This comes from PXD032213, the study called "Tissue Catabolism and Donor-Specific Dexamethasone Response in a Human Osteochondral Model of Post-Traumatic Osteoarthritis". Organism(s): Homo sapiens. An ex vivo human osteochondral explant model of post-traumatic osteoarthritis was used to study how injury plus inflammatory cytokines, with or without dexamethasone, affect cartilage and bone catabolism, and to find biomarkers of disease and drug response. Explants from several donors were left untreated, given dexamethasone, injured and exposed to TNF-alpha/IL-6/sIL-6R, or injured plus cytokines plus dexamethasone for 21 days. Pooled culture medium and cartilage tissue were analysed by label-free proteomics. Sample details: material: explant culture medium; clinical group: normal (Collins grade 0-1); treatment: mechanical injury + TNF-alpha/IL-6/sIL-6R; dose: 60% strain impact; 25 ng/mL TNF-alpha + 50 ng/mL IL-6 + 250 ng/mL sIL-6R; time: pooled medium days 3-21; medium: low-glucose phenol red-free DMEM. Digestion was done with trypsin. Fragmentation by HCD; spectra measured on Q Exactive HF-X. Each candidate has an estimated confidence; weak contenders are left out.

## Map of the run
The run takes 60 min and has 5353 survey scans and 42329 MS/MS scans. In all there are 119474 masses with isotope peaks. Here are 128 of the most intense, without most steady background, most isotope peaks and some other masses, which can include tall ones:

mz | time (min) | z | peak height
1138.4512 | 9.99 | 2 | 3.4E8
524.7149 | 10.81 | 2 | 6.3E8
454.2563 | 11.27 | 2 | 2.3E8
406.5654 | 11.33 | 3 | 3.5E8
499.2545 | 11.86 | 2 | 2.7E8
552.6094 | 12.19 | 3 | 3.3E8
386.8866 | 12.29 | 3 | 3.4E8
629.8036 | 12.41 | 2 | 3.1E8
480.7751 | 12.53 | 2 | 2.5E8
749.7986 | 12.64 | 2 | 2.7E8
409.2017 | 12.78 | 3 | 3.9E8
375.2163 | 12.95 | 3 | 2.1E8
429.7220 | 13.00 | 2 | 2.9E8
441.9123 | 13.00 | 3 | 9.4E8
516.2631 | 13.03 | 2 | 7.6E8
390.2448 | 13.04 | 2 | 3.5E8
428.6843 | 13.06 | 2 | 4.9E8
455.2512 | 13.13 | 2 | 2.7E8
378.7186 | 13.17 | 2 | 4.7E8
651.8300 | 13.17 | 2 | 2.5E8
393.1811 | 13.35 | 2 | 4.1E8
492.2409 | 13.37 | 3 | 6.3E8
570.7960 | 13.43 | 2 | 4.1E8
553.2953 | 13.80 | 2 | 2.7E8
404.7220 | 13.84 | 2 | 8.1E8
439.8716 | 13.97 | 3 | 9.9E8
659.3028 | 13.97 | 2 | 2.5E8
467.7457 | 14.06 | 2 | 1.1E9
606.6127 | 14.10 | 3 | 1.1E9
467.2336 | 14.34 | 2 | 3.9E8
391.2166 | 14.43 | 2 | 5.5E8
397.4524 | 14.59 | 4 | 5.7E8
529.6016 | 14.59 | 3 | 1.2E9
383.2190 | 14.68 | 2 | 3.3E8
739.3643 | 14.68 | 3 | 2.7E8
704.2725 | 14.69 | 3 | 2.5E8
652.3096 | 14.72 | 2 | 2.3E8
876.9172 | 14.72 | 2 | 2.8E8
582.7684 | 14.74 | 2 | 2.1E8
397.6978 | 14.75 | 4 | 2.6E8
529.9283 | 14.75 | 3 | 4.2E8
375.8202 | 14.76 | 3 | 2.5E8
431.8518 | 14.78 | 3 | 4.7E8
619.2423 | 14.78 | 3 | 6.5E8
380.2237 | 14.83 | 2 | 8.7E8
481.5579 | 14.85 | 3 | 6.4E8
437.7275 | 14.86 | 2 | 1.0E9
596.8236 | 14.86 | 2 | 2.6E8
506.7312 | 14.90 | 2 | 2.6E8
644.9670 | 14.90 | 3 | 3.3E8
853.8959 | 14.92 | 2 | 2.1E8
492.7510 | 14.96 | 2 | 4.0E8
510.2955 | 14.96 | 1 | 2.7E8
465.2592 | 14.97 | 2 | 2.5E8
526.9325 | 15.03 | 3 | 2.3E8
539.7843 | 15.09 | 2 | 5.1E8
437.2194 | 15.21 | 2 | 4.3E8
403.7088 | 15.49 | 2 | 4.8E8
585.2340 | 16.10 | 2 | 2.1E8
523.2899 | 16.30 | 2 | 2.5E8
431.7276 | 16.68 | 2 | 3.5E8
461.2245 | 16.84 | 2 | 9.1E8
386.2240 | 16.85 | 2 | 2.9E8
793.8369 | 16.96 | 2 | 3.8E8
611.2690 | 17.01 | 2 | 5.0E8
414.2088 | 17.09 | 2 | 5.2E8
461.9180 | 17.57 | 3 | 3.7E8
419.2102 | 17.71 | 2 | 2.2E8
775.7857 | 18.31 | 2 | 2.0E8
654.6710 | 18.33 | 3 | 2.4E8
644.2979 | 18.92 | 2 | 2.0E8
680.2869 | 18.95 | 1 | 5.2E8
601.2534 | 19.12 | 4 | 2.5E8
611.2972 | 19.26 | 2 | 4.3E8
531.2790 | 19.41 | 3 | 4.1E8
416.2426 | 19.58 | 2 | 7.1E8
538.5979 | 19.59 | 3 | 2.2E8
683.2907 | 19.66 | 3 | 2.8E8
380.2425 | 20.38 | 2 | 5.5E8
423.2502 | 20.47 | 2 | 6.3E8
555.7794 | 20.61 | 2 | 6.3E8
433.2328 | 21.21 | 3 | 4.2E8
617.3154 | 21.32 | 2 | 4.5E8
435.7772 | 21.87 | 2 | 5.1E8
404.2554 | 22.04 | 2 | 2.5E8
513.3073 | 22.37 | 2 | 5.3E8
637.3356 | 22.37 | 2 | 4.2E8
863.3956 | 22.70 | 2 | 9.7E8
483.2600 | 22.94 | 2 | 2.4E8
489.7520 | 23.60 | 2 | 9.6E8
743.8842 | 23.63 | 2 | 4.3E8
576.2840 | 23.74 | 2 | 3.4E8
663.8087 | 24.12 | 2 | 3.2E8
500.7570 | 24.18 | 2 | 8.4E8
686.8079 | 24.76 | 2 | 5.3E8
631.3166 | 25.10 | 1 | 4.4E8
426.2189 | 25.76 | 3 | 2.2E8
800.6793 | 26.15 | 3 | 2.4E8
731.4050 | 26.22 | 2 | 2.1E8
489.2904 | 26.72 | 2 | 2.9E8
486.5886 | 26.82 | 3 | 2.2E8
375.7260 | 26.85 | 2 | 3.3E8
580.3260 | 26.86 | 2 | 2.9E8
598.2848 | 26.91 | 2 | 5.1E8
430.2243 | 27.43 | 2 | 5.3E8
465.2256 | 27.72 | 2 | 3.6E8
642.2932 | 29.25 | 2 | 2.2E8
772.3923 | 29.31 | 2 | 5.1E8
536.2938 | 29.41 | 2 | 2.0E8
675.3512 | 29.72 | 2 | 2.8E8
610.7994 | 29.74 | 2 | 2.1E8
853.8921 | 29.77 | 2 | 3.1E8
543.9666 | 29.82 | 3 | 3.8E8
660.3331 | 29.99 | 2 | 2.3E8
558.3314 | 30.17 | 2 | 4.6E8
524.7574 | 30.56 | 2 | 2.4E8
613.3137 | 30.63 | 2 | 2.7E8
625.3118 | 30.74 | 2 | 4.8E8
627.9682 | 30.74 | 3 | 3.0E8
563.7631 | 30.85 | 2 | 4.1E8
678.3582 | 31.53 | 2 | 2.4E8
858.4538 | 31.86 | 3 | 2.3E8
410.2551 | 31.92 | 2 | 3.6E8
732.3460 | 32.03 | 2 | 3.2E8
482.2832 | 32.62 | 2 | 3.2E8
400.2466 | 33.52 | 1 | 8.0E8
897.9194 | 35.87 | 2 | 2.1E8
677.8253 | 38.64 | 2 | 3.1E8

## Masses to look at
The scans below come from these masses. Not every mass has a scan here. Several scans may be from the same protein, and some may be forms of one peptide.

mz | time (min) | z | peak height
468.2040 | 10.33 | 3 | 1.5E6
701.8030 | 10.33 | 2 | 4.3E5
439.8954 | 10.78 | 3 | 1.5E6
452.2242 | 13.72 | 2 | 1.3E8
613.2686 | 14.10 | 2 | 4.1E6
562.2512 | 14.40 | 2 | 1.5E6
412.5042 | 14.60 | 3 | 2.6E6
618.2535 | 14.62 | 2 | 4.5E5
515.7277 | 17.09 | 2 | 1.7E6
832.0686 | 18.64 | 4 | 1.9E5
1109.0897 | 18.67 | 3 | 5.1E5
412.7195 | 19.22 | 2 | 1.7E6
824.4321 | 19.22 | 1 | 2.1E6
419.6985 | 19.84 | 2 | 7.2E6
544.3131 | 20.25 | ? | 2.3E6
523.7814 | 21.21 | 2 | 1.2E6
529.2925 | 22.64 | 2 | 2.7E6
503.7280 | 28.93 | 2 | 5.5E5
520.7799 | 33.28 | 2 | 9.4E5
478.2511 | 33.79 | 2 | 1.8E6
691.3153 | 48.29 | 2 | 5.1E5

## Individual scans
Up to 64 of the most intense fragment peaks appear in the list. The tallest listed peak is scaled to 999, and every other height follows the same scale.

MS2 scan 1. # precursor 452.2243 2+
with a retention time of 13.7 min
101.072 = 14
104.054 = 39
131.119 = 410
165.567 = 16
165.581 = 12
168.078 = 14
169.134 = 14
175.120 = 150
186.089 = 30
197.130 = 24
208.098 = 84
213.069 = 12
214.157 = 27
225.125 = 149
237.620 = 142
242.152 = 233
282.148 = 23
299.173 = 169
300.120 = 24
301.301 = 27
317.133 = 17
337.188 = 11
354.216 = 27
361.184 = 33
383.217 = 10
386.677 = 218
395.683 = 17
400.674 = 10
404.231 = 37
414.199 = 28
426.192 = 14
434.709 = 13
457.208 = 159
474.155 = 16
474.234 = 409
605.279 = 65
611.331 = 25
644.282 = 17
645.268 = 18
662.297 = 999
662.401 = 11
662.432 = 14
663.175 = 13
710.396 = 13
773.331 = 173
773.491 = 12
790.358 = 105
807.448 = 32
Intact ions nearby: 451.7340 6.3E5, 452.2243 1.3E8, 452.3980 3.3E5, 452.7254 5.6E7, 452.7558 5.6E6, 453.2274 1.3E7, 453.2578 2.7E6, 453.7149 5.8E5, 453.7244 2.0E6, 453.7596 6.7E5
Match: LQGDWER (prob. 0.60); alternatively QLGDWER (prob. 0.15)
Fragment ions, taking the likeliest candidate: 101.072: Imm-Q; 175.120: y1; 186.089: internal-QG; 214.157: a2; 225.125: b2-NH3; 242.152: b2; 282.148: b3-NH3; 299.173: b3; 386.677: y6-H2O++; 395.683: y6++; 414.199: b4; 605.279: y4; 644.282: y5-H2O; 645.268: y5-NH3; 662.297: y5; 773.331: y6-NH3; 790.358: y6

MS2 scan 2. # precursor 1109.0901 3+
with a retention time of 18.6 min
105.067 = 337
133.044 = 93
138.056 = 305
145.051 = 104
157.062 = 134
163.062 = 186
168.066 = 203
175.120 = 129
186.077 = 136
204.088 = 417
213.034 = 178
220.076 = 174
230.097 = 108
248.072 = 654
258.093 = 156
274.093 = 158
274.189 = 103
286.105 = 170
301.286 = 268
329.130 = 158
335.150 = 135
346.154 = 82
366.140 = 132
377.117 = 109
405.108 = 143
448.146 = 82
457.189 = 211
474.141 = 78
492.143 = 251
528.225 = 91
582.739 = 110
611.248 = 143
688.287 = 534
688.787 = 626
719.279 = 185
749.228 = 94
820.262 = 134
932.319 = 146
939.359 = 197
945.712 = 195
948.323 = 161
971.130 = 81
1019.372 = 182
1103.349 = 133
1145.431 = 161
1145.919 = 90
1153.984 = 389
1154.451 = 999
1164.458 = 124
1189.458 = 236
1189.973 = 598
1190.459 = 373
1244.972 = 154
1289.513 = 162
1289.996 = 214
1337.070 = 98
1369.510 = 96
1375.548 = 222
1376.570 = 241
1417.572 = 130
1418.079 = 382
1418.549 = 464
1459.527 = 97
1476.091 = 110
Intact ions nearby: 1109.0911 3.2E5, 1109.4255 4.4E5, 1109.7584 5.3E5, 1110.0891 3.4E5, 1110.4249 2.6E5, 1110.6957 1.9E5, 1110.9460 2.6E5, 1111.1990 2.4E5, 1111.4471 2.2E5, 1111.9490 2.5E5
Match: SC[Carbamidomethyl]EDPC[Carbamidomethyl]AQAPC[Carbamidomethyl]EQQC[Carbamidomethyl]EPGGPQGYSC[Carbamidomethyl]HC[Carbamidomethyl]R (prob. 0.99)
From: Endosialin (CD248, Q9HCU0)
Fragment ions: 133.044: Imm-C(cam); 175.120: y1; 220.076: a2; 248.072: b2; 329.130: internal-PC[Carbamidomethyl]A; 335.150: y2; 377.117: b3; 405.108: internal-C[Carbamidomethyl]ED; 457.189: internal-PC[Carbamidomethyl]AQ; 492.143: b4; 528.225: internal-PC[Carbamidomethyl]AQA; 582.739: y9++; 611.248: y10++; 688.287: y12++; 688.787: y12++ 13C; 719.279: y5; 749.228: b6; 820.262: b7; 939.359: y7; 948.323: b8; 1019.372: b9; 1145.431: y19-NH3++; 1164.458: y9; 1189.458: y20++; 1244.972: y21-NH3++; 1375.548: y12; 1417.572: y24++; 1418.079: y24++ 13C

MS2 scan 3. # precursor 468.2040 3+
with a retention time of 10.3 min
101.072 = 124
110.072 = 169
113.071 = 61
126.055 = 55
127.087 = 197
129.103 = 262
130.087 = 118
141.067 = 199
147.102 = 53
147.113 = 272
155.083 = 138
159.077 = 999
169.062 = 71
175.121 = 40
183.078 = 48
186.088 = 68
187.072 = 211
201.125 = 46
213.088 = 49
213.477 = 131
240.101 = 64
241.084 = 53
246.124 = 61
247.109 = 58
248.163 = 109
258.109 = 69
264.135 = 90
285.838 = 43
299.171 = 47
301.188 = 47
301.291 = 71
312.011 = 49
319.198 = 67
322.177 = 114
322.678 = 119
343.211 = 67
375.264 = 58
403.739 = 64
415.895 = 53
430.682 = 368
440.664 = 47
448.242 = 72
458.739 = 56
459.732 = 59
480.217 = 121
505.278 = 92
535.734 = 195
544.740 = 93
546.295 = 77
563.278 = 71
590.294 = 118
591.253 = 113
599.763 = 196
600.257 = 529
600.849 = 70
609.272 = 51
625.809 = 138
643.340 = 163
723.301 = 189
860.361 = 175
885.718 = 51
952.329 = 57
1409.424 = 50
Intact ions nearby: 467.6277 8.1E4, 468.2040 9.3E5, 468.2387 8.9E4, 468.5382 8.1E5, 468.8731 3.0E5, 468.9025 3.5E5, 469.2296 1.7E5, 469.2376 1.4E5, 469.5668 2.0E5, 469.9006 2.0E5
Match: DAQEVHC[Carbamidomethyl]DEATK (prob. 0.99)
From: Biotinidase (BTD, P43251)
Fragment ions: 101.072: Imm-Q; 110.072: Imm-H; 129.103: y1-H2O; 130.087: y1-NH3; 147.113: y1; 159.077: a2; 169.062: b2-H2O; 187.072: b2; 240.101: internal-QE-H2O; 248.163: y2; 258.109: internal-QE; 301.188: y3-H2O; 319.198: y3; 430.682: y7++; 448.242: y4; 480.217: y8++; 535.734: y9-H2O++; 544.740: y9++; 599.763: y10-H2O++; 600.257: y10-NH3++; 723.301: y6; 860.361: y7

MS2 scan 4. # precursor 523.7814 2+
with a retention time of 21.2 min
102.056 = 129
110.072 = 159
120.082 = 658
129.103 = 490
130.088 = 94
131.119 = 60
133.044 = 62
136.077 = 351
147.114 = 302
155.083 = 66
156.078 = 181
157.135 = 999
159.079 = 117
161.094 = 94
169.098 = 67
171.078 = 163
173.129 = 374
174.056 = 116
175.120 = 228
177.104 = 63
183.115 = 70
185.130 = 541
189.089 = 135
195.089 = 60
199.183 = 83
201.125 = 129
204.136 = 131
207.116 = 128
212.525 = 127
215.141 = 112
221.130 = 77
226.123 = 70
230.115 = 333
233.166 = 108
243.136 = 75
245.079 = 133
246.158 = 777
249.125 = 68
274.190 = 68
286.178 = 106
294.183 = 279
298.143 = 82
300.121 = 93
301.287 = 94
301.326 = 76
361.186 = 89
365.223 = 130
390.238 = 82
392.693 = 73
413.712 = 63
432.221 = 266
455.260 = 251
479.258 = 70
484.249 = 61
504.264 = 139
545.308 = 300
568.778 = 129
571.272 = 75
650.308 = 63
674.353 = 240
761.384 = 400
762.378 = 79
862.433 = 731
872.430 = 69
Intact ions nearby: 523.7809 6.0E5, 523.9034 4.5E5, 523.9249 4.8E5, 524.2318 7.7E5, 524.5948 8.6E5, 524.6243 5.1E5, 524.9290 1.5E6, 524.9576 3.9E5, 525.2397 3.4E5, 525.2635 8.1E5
Match: unknown

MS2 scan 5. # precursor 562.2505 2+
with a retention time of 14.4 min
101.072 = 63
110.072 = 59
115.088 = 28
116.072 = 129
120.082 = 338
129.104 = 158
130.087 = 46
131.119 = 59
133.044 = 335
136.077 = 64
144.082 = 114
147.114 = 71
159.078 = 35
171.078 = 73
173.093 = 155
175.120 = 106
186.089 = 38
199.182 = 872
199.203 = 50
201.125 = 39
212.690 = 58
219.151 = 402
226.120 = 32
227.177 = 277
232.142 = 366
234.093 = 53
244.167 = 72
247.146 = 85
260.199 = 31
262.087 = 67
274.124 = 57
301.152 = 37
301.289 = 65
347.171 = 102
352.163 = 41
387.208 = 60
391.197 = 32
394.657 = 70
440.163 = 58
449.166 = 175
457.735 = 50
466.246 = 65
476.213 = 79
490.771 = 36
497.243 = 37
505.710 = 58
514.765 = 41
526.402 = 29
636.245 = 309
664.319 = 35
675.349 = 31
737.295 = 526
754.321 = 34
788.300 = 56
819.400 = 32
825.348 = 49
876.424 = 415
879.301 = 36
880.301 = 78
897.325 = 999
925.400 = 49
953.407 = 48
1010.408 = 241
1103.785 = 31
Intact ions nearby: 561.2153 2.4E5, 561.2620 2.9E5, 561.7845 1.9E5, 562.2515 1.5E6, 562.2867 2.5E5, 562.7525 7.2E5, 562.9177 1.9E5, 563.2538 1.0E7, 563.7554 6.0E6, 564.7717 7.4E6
Match: ILC[Carbamidomethyl]TC[Carbamidomethyl]EDGR (prob. 0.99)
From: Isoform 2 of Chordin-like protein 2 (CHRDL2, Q6WN34-2) (or a close relative)
Fragment ions: 133.044: Imm-C(cam); 175.120: y1; 199.182: a2; 227.177: b2; 232.142: y2; 234.093: internal-C[Carbamidomethyl]T-CO; 262.087: internal-C[Carbamidomethyl]T; 274.124: internal-LC[Carbamidomethyl]; 347.171: y3; 387.208: b3; 440.163: y7-H2O++; 449.166: y7++; 476.213: y4; 505.710: y8++; 636.245: y5; 737.295: y6; 880.301: y7-NH3; 897.325: y7; 1010.408: y8

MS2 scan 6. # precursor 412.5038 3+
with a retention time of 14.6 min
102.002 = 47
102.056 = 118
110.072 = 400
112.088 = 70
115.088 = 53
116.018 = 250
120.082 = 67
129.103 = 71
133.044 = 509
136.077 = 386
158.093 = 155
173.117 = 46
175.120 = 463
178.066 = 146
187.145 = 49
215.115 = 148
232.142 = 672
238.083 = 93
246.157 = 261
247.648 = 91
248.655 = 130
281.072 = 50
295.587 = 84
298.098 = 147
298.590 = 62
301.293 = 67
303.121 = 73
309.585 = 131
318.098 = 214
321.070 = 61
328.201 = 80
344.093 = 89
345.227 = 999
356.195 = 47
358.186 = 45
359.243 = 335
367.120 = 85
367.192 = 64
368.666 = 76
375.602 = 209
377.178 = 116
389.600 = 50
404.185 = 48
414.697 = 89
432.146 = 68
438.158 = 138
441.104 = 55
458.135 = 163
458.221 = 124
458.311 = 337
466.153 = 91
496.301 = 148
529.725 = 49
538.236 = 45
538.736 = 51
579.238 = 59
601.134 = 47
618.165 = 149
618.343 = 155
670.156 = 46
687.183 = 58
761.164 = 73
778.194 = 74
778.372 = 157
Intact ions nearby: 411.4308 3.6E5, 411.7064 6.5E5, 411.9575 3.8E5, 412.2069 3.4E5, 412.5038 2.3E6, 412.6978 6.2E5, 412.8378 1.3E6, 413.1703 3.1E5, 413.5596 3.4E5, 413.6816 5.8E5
Match: C[Carbamidomethyl]C[Carbamidomethyl]HC[Carbamidomethyl]C[Carbamidomethyl]LLGR (prob. 0.99)
From: Fibulin-1 (FBLN1, P23142)
Fragment ions: 110.072: Imm-H; 112.088: Imm-R-NH3; 133.044: a1; 158.093: y1-NH3; 173.117: y3++; 175.120: y1; 215.115: y2-NH3; 232.142: y2; 298.098: internal-C[Carbamidomethyl]H; 309.585: b4++; 321.070: b2; 328.201: y3-NH3; 345.227: y3; 389.600: b5++; 458.135: b3; 458.221: y7++; 458.311: y4; 529.725: y8-NH3++; 538.236: y8++; 538.736: y8++ 13C; 618.165: b4; 618.343: y5; 778.194: b5; 778.372: y6

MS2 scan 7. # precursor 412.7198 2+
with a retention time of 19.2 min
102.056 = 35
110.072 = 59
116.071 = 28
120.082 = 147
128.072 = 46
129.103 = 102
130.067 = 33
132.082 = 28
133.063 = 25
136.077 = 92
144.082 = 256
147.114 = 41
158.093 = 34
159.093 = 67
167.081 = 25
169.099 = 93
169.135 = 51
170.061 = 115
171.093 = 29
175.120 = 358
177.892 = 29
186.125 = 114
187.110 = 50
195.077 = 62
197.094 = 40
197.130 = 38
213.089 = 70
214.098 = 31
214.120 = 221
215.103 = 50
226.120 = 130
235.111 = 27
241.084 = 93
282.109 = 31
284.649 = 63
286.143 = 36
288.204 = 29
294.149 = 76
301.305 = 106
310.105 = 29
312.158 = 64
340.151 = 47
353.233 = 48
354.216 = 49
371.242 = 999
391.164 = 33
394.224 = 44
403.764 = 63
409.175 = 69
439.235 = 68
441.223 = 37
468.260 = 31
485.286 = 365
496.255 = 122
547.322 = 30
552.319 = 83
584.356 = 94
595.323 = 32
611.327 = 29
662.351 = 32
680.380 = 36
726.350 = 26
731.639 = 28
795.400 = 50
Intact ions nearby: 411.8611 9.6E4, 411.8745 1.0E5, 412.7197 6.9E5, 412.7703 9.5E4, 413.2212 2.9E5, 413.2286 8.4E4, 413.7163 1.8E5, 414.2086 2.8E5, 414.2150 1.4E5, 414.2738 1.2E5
Match: [Gln->pyro-Glu]-QEVNPVR (prob. 0.90)
From: Versican core protein (VCAN, P13611)
Fragment ions: 102.056: Imm-E; 158.093: y1-NH3; 169.135: internal-PV-CO; 175.120: y1; 186.125: internal-VN-CO; 197.130: internal-PV; 213.089: a2; 214.120: internal-VN; 241.084: b2; 312.158: a3; 340.151: b3; 353.233: y3-H2O; 354.216: y3-NH3; 371.242: y3; 468.260: y4-NH3; 485.286: y4; 584.356: y5

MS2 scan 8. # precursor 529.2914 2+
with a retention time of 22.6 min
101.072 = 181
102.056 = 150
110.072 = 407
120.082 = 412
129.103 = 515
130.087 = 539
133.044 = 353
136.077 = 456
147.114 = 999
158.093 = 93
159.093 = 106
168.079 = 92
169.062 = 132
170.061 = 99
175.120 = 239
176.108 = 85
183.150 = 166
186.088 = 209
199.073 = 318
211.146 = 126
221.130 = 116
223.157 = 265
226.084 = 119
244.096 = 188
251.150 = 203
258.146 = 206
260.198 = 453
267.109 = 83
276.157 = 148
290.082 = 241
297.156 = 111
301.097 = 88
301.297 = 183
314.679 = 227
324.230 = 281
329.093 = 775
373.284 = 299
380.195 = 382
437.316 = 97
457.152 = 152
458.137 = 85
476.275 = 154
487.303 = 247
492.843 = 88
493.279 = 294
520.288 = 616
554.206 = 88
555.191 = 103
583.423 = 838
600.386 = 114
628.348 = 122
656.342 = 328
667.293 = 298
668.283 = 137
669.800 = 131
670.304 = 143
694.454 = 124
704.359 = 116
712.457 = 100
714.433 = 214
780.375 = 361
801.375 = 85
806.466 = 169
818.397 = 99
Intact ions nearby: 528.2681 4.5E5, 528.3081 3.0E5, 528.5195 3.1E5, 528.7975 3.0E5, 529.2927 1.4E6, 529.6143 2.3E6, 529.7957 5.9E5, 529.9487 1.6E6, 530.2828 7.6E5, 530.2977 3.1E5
Match: QGC[Carbamidomethyl]EPILIK (prob. 0.99)
From: Secreted frizzled-related protein 3 (FRZB, Q92765)
Fragment ions: 101.072: a1; 102.056: Imm-E; 129.103: y1-H2O; 130.087: y1-NH3; 133.044: Imm-C(cam); 147.114: y1; 158.093: a2; 168.079: b2-H2O; 169.062: b2-NH3; 183.150: internal-PI-CO; 186.088: b2; 211.146: internal-PI; 260.198: y2; 290.082: internal-C[Carbamidomethyl]E; 324.230: internal-PIL; 329.093: b3-NH3; 373.284: y3; 437.316: internal-PILI; 457.152: b4-H2O; 458.137: b4-NH3; 520.288: precursor-H2O++; 554.206: b5-H2O; 555.191: b5-NH3; 583.423: y5; 667.293: b6-H2O; 694.454: y6-H2O; 780.375: b7-H2O
Another precursor seems to contribute: LEHLYLNNNSIEK/3 at m/z 529.61, with 276.157: y2; 380.195: b3; 476.275: y4; 493.279: b4; 656.342: b5; 704.359: y6

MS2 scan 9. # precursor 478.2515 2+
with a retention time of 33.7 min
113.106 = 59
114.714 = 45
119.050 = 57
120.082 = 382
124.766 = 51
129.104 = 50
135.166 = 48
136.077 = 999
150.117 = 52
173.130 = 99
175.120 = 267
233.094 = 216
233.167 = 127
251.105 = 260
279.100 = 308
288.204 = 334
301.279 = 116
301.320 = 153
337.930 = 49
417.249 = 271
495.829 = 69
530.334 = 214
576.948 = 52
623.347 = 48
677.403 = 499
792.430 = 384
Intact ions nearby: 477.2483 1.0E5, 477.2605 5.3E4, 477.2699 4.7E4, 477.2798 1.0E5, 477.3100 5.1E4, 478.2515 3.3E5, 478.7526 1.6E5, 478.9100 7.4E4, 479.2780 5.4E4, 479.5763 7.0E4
Match: YDFIEIR (prob. 0.99)
From: Neuropilin-2 (NRP2, O60462)
Fragment ions: 120.082: Imm-F; 136.077: Imm-Y; 175.120: y1; 251.105: a2; 279.100: b2; 288.204: y2; 417.249: y3; 530.334: y4; 677.403: y5; 792.430: y6

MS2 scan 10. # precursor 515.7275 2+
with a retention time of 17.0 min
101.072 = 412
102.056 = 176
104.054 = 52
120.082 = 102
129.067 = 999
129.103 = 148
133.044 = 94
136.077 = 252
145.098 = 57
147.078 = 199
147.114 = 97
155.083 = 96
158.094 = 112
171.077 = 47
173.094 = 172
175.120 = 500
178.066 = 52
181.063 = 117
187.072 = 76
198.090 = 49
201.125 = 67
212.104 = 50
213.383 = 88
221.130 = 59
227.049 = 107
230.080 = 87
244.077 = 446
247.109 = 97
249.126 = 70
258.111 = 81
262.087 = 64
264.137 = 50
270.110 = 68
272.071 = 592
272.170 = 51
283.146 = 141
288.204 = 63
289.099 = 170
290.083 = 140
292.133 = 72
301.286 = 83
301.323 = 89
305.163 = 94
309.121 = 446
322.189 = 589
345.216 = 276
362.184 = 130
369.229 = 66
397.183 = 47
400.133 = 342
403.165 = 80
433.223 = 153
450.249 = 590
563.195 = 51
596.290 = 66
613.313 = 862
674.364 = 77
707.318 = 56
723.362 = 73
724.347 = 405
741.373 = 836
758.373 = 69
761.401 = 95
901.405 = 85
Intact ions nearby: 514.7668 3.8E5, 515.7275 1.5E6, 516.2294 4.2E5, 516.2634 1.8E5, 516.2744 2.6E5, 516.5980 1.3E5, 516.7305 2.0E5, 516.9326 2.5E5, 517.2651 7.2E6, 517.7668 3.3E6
Match: EC[Carbamidomethyl]QYQFR (prob. 0.99)
From: Protein Wnt-5a (WNT5A, P41221) (or a close relative)
Fragment ions: 101.072: Imm-Q; 102.056: a1; 120.082: Imm-F; 133.044: Imm-C(cam); 136.077: Imm-Y; 158.094: y1-NH3; 175.120: y1; 262.087: a2; 264.137: internal-QY-CO; 272.071: b2-H2O; 289.099: internal-C[Carbamidomethyl]Q; 290.083: b2; 292.133: internal-QY; 305.163: y2-NH3; 322.189: y2; 400.133: b3-H2O; 433.223: y3-NH3; 450.249: y3; 563.195: b4-H2O; 596.290: y4-NH3; 613.313: y4; 724.347: y5-NH3; 741.373: y5; 901.405: y6

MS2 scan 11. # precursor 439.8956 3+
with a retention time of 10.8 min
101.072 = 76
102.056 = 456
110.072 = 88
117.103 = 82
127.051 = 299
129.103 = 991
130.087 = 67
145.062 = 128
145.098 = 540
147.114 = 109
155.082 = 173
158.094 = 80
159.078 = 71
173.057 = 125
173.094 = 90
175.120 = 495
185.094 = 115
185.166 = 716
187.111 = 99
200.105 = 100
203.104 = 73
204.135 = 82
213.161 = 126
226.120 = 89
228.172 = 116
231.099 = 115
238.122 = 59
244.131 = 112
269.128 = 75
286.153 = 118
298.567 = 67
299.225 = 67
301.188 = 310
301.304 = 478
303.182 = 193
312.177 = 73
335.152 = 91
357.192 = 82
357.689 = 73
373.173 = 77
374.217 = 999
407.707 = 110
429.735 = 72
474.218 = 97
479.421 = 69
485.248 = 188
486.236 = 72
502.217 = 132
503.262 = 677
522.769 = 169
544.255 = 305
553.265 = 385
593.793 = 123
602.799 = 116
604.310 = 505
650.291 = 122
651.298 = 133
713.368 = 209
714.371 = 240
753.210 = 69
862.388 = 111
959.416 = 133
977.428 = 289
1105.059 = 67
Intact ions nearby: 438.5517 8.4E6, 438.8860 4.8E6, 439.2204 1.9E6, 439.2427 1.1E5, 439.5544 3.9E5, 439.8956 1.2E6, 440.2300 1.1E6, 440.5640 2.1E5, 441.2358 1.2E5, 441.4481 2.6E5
Match: LVKDEETEAQR (prob. 0.99)
From: Isoform 2 of Chordin-like protein 2 (CHRDL2, Q6WN34-2)
Fragment ions: 101.072: Imm-Q; 102.056: Imm-E; 158.094: y1-NH3; 175.120: y1; 185.166: a2; 200.105: internal-AQ; 203.104: internal-ET-CO; 213.161: b2; 228.172: internal-VK; 231.099: internal-ET; 244.131: internal-KD; 286.153: y2-NH3; 303.182: y2; 357.192: y3-NH3; 357.689: b6++; 373.173: internal-KDE; 374.217: y3; 485.248: y4-H2O; 486.236: y4-NH3; 502.217: internal-KDEE; 503.262: y4; 544.255: y9-H2O++; 553.265: y9++; 593.793: y10-H2O++; 602.799: y10++; 604.310: y5; 714.371: b6; 862.388: y7; 959.416: y8-H2O; 977.428: y8

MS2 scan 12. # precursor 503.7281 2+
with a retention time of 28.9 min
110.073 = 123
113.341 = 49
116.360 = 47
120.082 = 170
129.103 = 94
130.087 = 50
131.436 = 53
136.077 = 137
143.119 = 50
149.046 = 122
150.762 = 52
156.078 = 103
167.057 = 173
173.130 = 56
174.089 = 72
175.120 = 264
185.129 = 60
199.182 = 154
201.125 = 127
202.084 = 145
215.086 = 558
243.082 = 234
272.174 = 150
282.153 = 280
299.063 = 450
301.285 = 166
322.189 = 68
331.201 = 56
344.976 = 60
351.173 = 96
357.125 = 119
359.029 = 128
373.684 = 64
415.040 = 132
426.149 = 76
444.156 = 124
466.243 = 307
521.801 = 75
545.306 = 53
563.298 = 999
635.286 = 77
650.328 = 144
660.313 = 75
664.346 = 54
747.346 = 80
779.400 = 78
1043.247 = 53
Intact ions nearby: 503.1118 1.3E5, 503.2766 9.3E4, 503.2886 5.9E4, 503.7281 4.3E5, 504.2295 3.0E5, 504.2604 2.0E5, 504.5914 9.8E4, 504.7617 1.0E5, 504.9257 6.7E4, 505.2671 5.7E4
Match: C[Carbamidomethyl]VN[Ammonia-loss]SPGSFR (prob. 0.65)
From: Fibulin-1 (FBLN1, P23142), if the peptide is right
Fragment ions: 120.082: Imm-F; 175.120: y1; 282.153: y5++; 322.189: y2; 357.125: b3; 426.149: b4-H2O; 444.156: b4; 466.243: y4; 563.298: y5; 650.328: y6; 747.346: y7

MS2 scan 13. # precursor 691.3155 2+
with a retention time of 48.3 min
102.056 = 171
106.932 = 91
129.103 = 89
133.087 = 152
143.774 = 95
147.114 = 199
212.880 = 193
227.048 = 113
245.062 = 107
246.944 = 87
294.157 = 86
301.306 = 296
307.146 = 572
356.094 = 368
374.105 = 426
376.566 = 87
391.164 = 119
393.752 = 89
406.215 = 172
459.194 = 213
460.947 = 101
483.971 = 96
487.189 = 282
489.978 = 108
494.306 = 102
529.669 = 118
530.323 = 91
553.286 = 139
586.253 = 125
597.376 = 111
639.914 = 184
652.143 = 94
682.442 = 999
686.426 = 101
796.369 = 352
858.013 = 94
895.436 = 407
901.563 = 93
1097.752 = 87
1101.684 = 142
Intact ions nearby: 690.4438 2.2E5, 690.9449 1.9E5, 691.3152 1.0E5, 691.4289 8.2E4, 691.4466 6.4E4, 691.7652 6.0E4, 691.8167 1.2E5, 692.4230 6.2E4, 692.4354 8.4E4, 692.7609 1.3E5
Match: C[Pyro-carbamidomethyl]TEIVDQFVC[Carbamidomethyl]K (prob. 0.75)
From: Protein Wnt-5a (WNT5A, P41221), if the peptide is right
Fragment ions: 102.056: Imm-E; 129.103: y1-H2O; 147.114: y1; 227.048: b2-H2O; 245.062: b2; 307.146: y2; 356.094: b3-H2O; 374.105: b3; 391.164: internal-DQF; 406.215: y3; 459.194: a4; 487.189: b4; 553.286: y4; 586.253: b5; 796.369: y6; 895.436: y7

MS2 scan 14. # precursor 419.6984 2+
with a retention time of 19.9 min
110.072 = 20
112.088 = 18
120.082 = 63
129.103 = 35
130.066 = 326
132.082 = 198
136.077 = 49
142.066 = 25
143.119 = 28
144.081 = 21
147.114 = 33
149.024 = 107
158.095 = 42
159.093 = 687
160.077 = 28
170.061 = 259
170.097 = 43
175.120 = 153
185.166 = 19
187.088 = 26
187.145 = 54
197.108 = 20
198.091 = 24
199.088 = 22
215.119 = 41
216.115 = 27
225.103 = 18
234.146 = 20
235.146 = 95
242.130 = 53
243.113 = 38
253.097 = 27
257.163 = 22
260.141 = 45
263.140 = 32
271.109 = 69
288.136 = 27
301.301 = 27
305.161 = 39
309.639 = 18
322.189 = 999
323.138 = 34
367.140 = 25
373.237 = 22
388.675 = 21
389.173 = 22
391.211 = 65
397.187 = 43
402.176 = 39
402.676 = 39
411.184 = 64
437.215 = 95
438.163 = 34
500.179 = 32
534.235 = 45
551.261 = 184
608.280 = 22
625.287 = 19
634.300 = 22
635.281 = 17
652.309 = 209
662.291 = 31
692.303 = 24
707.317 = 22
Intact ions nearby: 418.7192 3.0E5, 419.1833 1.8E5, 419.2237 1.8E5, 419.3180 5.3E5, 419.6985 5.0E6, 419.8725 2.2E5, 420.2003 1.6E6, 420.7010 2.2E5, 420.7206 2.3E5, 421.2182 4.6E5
Match: WASGN[Deamidated]FR (prob. 0.98)
From: GTP-binding protein Di-Ras3 (DIRAS3, O95661)
Fragment ions: 112.088: Imm-R-NH3; 120.082: Imm-F; 158.095: y1-NH3; 159.093: Imm-W; 175.120: y1; 305.161: y2-NH3; 322.189: y2; 402.176: b4; 411.184: precursor-NH3++; 437.215: y3; 500.179: b5-NH3; 634.300: y6-H2O; 635.281: y6-NH3; 652.309: y6

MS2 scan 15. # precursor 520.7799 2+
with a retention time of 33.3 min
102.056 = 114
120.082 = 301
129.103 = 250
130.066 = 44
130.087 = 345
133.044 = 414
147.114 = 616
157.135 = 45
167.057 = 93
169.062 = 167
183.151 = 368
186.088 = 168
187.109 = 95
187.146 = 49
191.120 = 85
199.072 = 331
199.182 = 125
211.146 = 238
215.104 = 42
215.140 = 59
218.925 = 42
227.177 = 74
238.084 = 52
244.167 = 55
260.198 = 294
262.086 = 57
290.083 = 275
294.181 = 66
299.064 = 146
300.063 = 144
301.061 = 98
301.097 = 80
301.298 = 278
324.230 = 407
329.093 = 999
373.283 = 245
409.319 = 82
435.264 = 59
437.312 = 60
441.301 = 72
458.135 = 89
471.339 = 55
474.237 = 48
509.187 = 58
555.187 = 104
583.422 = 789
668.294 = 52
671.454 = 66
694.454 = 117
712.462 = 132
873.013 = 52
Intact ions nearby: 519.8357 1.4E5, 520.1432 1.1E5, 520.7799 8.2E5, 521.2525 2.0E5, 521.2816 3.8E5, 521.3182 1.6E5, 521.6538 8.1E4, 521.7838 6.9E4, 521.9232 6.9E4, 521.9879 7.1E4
Compared with scan 8, this peptide measures about 17.02 Da lighter. The peaks in common include that scan's y1, y2, y3 and y5. Moved by the same mass: that scan's b2 to 169.062.
Match: [Gln->pyro-Glu]-QGC[Carbamidomethyl]EPILIK (prob. 0.99)
From: Secreted frizzled-related protein 3 (FRZB, Q92765)
Fragment ions: 102.056: Imm-E; 129.103: y1-H2O; 130.087: y1-NH3; 133.044: Imm-C(cam); 147.114: y1; 169.062: b2; 183.151: internal-PI-CO; 199.182: internal-IL-CO; 211.146: internal-PI; 227.177: internal-IL; 260.198: y2; 262.086: internal-C[Carbamidomethyl]E-CO; 290.083: internal-C[Carbamidomethyl]E; 301.097: a3; 324.230: internal-PIL; 329.093: b3; 373.283: y3; 437.312: internal-PILI; 458.135: b4; 555.187: b5; 583.422: y5; 694.454: y6-H2O; 712.462: y6

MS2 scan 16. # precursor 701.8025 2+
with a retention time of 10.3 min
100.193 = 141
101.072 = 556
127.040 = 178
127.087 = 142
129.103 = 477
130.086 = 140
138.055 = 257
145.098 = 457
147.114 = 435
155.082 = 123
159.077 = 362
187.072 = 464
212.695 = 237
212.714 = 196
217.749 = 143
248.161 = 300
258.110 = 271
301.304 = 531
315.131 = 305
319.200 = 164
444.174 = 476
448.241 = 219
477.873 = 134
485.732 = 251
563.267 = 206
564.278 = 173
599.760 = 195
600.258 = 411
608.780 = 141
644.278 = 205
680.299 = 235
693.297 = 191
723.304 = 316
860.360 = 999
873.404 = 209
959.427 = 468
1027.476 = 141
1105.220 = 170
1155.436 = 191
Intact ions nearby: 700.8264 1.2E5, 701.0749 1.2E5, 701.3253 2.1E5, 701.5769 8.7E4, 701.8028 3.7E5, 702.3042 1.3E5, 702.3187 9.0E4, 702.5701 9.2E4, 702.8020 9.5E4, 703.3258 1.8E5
Same neutral mass as scan 3, in a different charge state and at about the same time. The peaks in common include scan 3's b2, y1, y2, y3, y4, y6 and y7.
Match: DAQEVHC[Carbamidomethyl]DEATK (prob. 0.99)
From: Biotinidase (BTD, P43251)
Fragment ions: 101.072: Imm-Q; 129.103: y1-H2O; 130.086: y1-NH3; 147.114: y1; 159.077: a2; 187.072: b2; 248.161: y2; 258.110: internal-QE; 315.131: b3; 319.200: y3; 444.174: b4; 448.241: y4; 563.267: y5; 599.760: y10-H2O++; 600.258: y10-NH3++; 644.278: y11++; 680.299: b6; 693.297: precursor-NH3++; 723.304: y6; 860.360: y7; 959.427: y8; 1155.436: b10

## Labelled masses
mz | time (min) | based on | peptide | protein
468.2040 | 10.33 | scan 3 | DAQEVHC[Carbamidomethyl]DEATK | BTD
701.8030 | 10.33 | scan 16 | DAQEVHC[Carbamidomethyl]DEATK | BTD
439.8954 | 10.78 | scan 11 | LVKDEETEAQR | CHRDL2
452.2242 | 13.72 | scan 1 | LQGDWER (uncertain) | -
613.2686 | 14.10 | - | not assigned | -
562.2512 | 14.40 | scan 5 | ILC[Carbamidomethyl]TC[Carbamidomethyl]EDGR | CHRDL2 (or a close relative)
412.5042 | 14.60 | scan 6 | C[Carbamidomethyl]C[Carbamidomethyl]HC[Carbamidomethyl]C[Carbamidomethyl]LLGR | FBLN1
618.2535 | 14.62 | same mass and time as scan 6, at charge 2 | C[Carbamidomethyl]C[Carbamidomethyl]HC[Carbamidomethyl]C[Carbamidomethyl]LLGR | FBLN1
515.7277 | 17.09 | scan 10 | EC[Carbamidomethyl]QYQFR | WNT5A (or a close relative)
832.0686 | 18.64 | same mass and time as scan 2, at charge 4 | SC[Carbamidomethyl]EDPC[Carbamidomethyl]AQAPC[Carbamidomethyl]EQQC[Carbamidomethyl]EPGGPQGYSC[Carbamidomethyl]HC[Carbamidomethyl]R | CD248
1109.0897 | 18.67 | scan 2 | SC[Carbamidomethyl]EDPC[Carbamidomethyl]AQAPC[Carbamidomethyl]EQQC[Carbamidomethyl]EPGGPQGYSC[Carbamidomethyl]HC[Carbamidomethyl]R | CD248
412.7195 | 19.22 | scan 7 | [Gln->pyro-Glu]-QEVNPVR | VCAN
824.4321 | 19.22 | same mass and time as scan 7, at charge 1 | [Gln->pyro-Glu]-QEVNPVR | VCAN
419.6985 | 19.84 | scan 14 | WASGN[Deamidated]FR | DIRAS3
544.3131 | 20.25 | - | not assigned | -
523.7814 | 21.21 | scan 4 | not assigned | -
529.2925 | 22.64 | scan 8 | QGC[Carbamidomethyl]EPILIK | FRZB
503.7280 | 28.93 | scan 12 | C[Carbamidomethyl]VN[Ammonia-loss]SPGSFR (uncertain) | FBLN1, if the peptide is right
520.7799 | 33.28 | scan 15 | [Gln->pyro-Glu]-QGC[Carbamidomethyl]EPILIK | FRZB
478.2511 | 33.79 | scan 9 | YDFIEIR | NRP2
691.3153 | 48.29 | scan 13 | C[Pyro-carbamidomethyl]TEIVDQFVC[Carbamidomethyl]K (uncertain) | WNT5A, if the peptide is right

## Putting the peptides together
- Scans 5 and 11: 2 peptides of Isoform 2 of Chordin-like protein 2 (CHRDL2, Q6WN34-2). These scans cover residues 278-286 and 371-381 of its 451 residues. 1 of the peptides could also come from a close relative.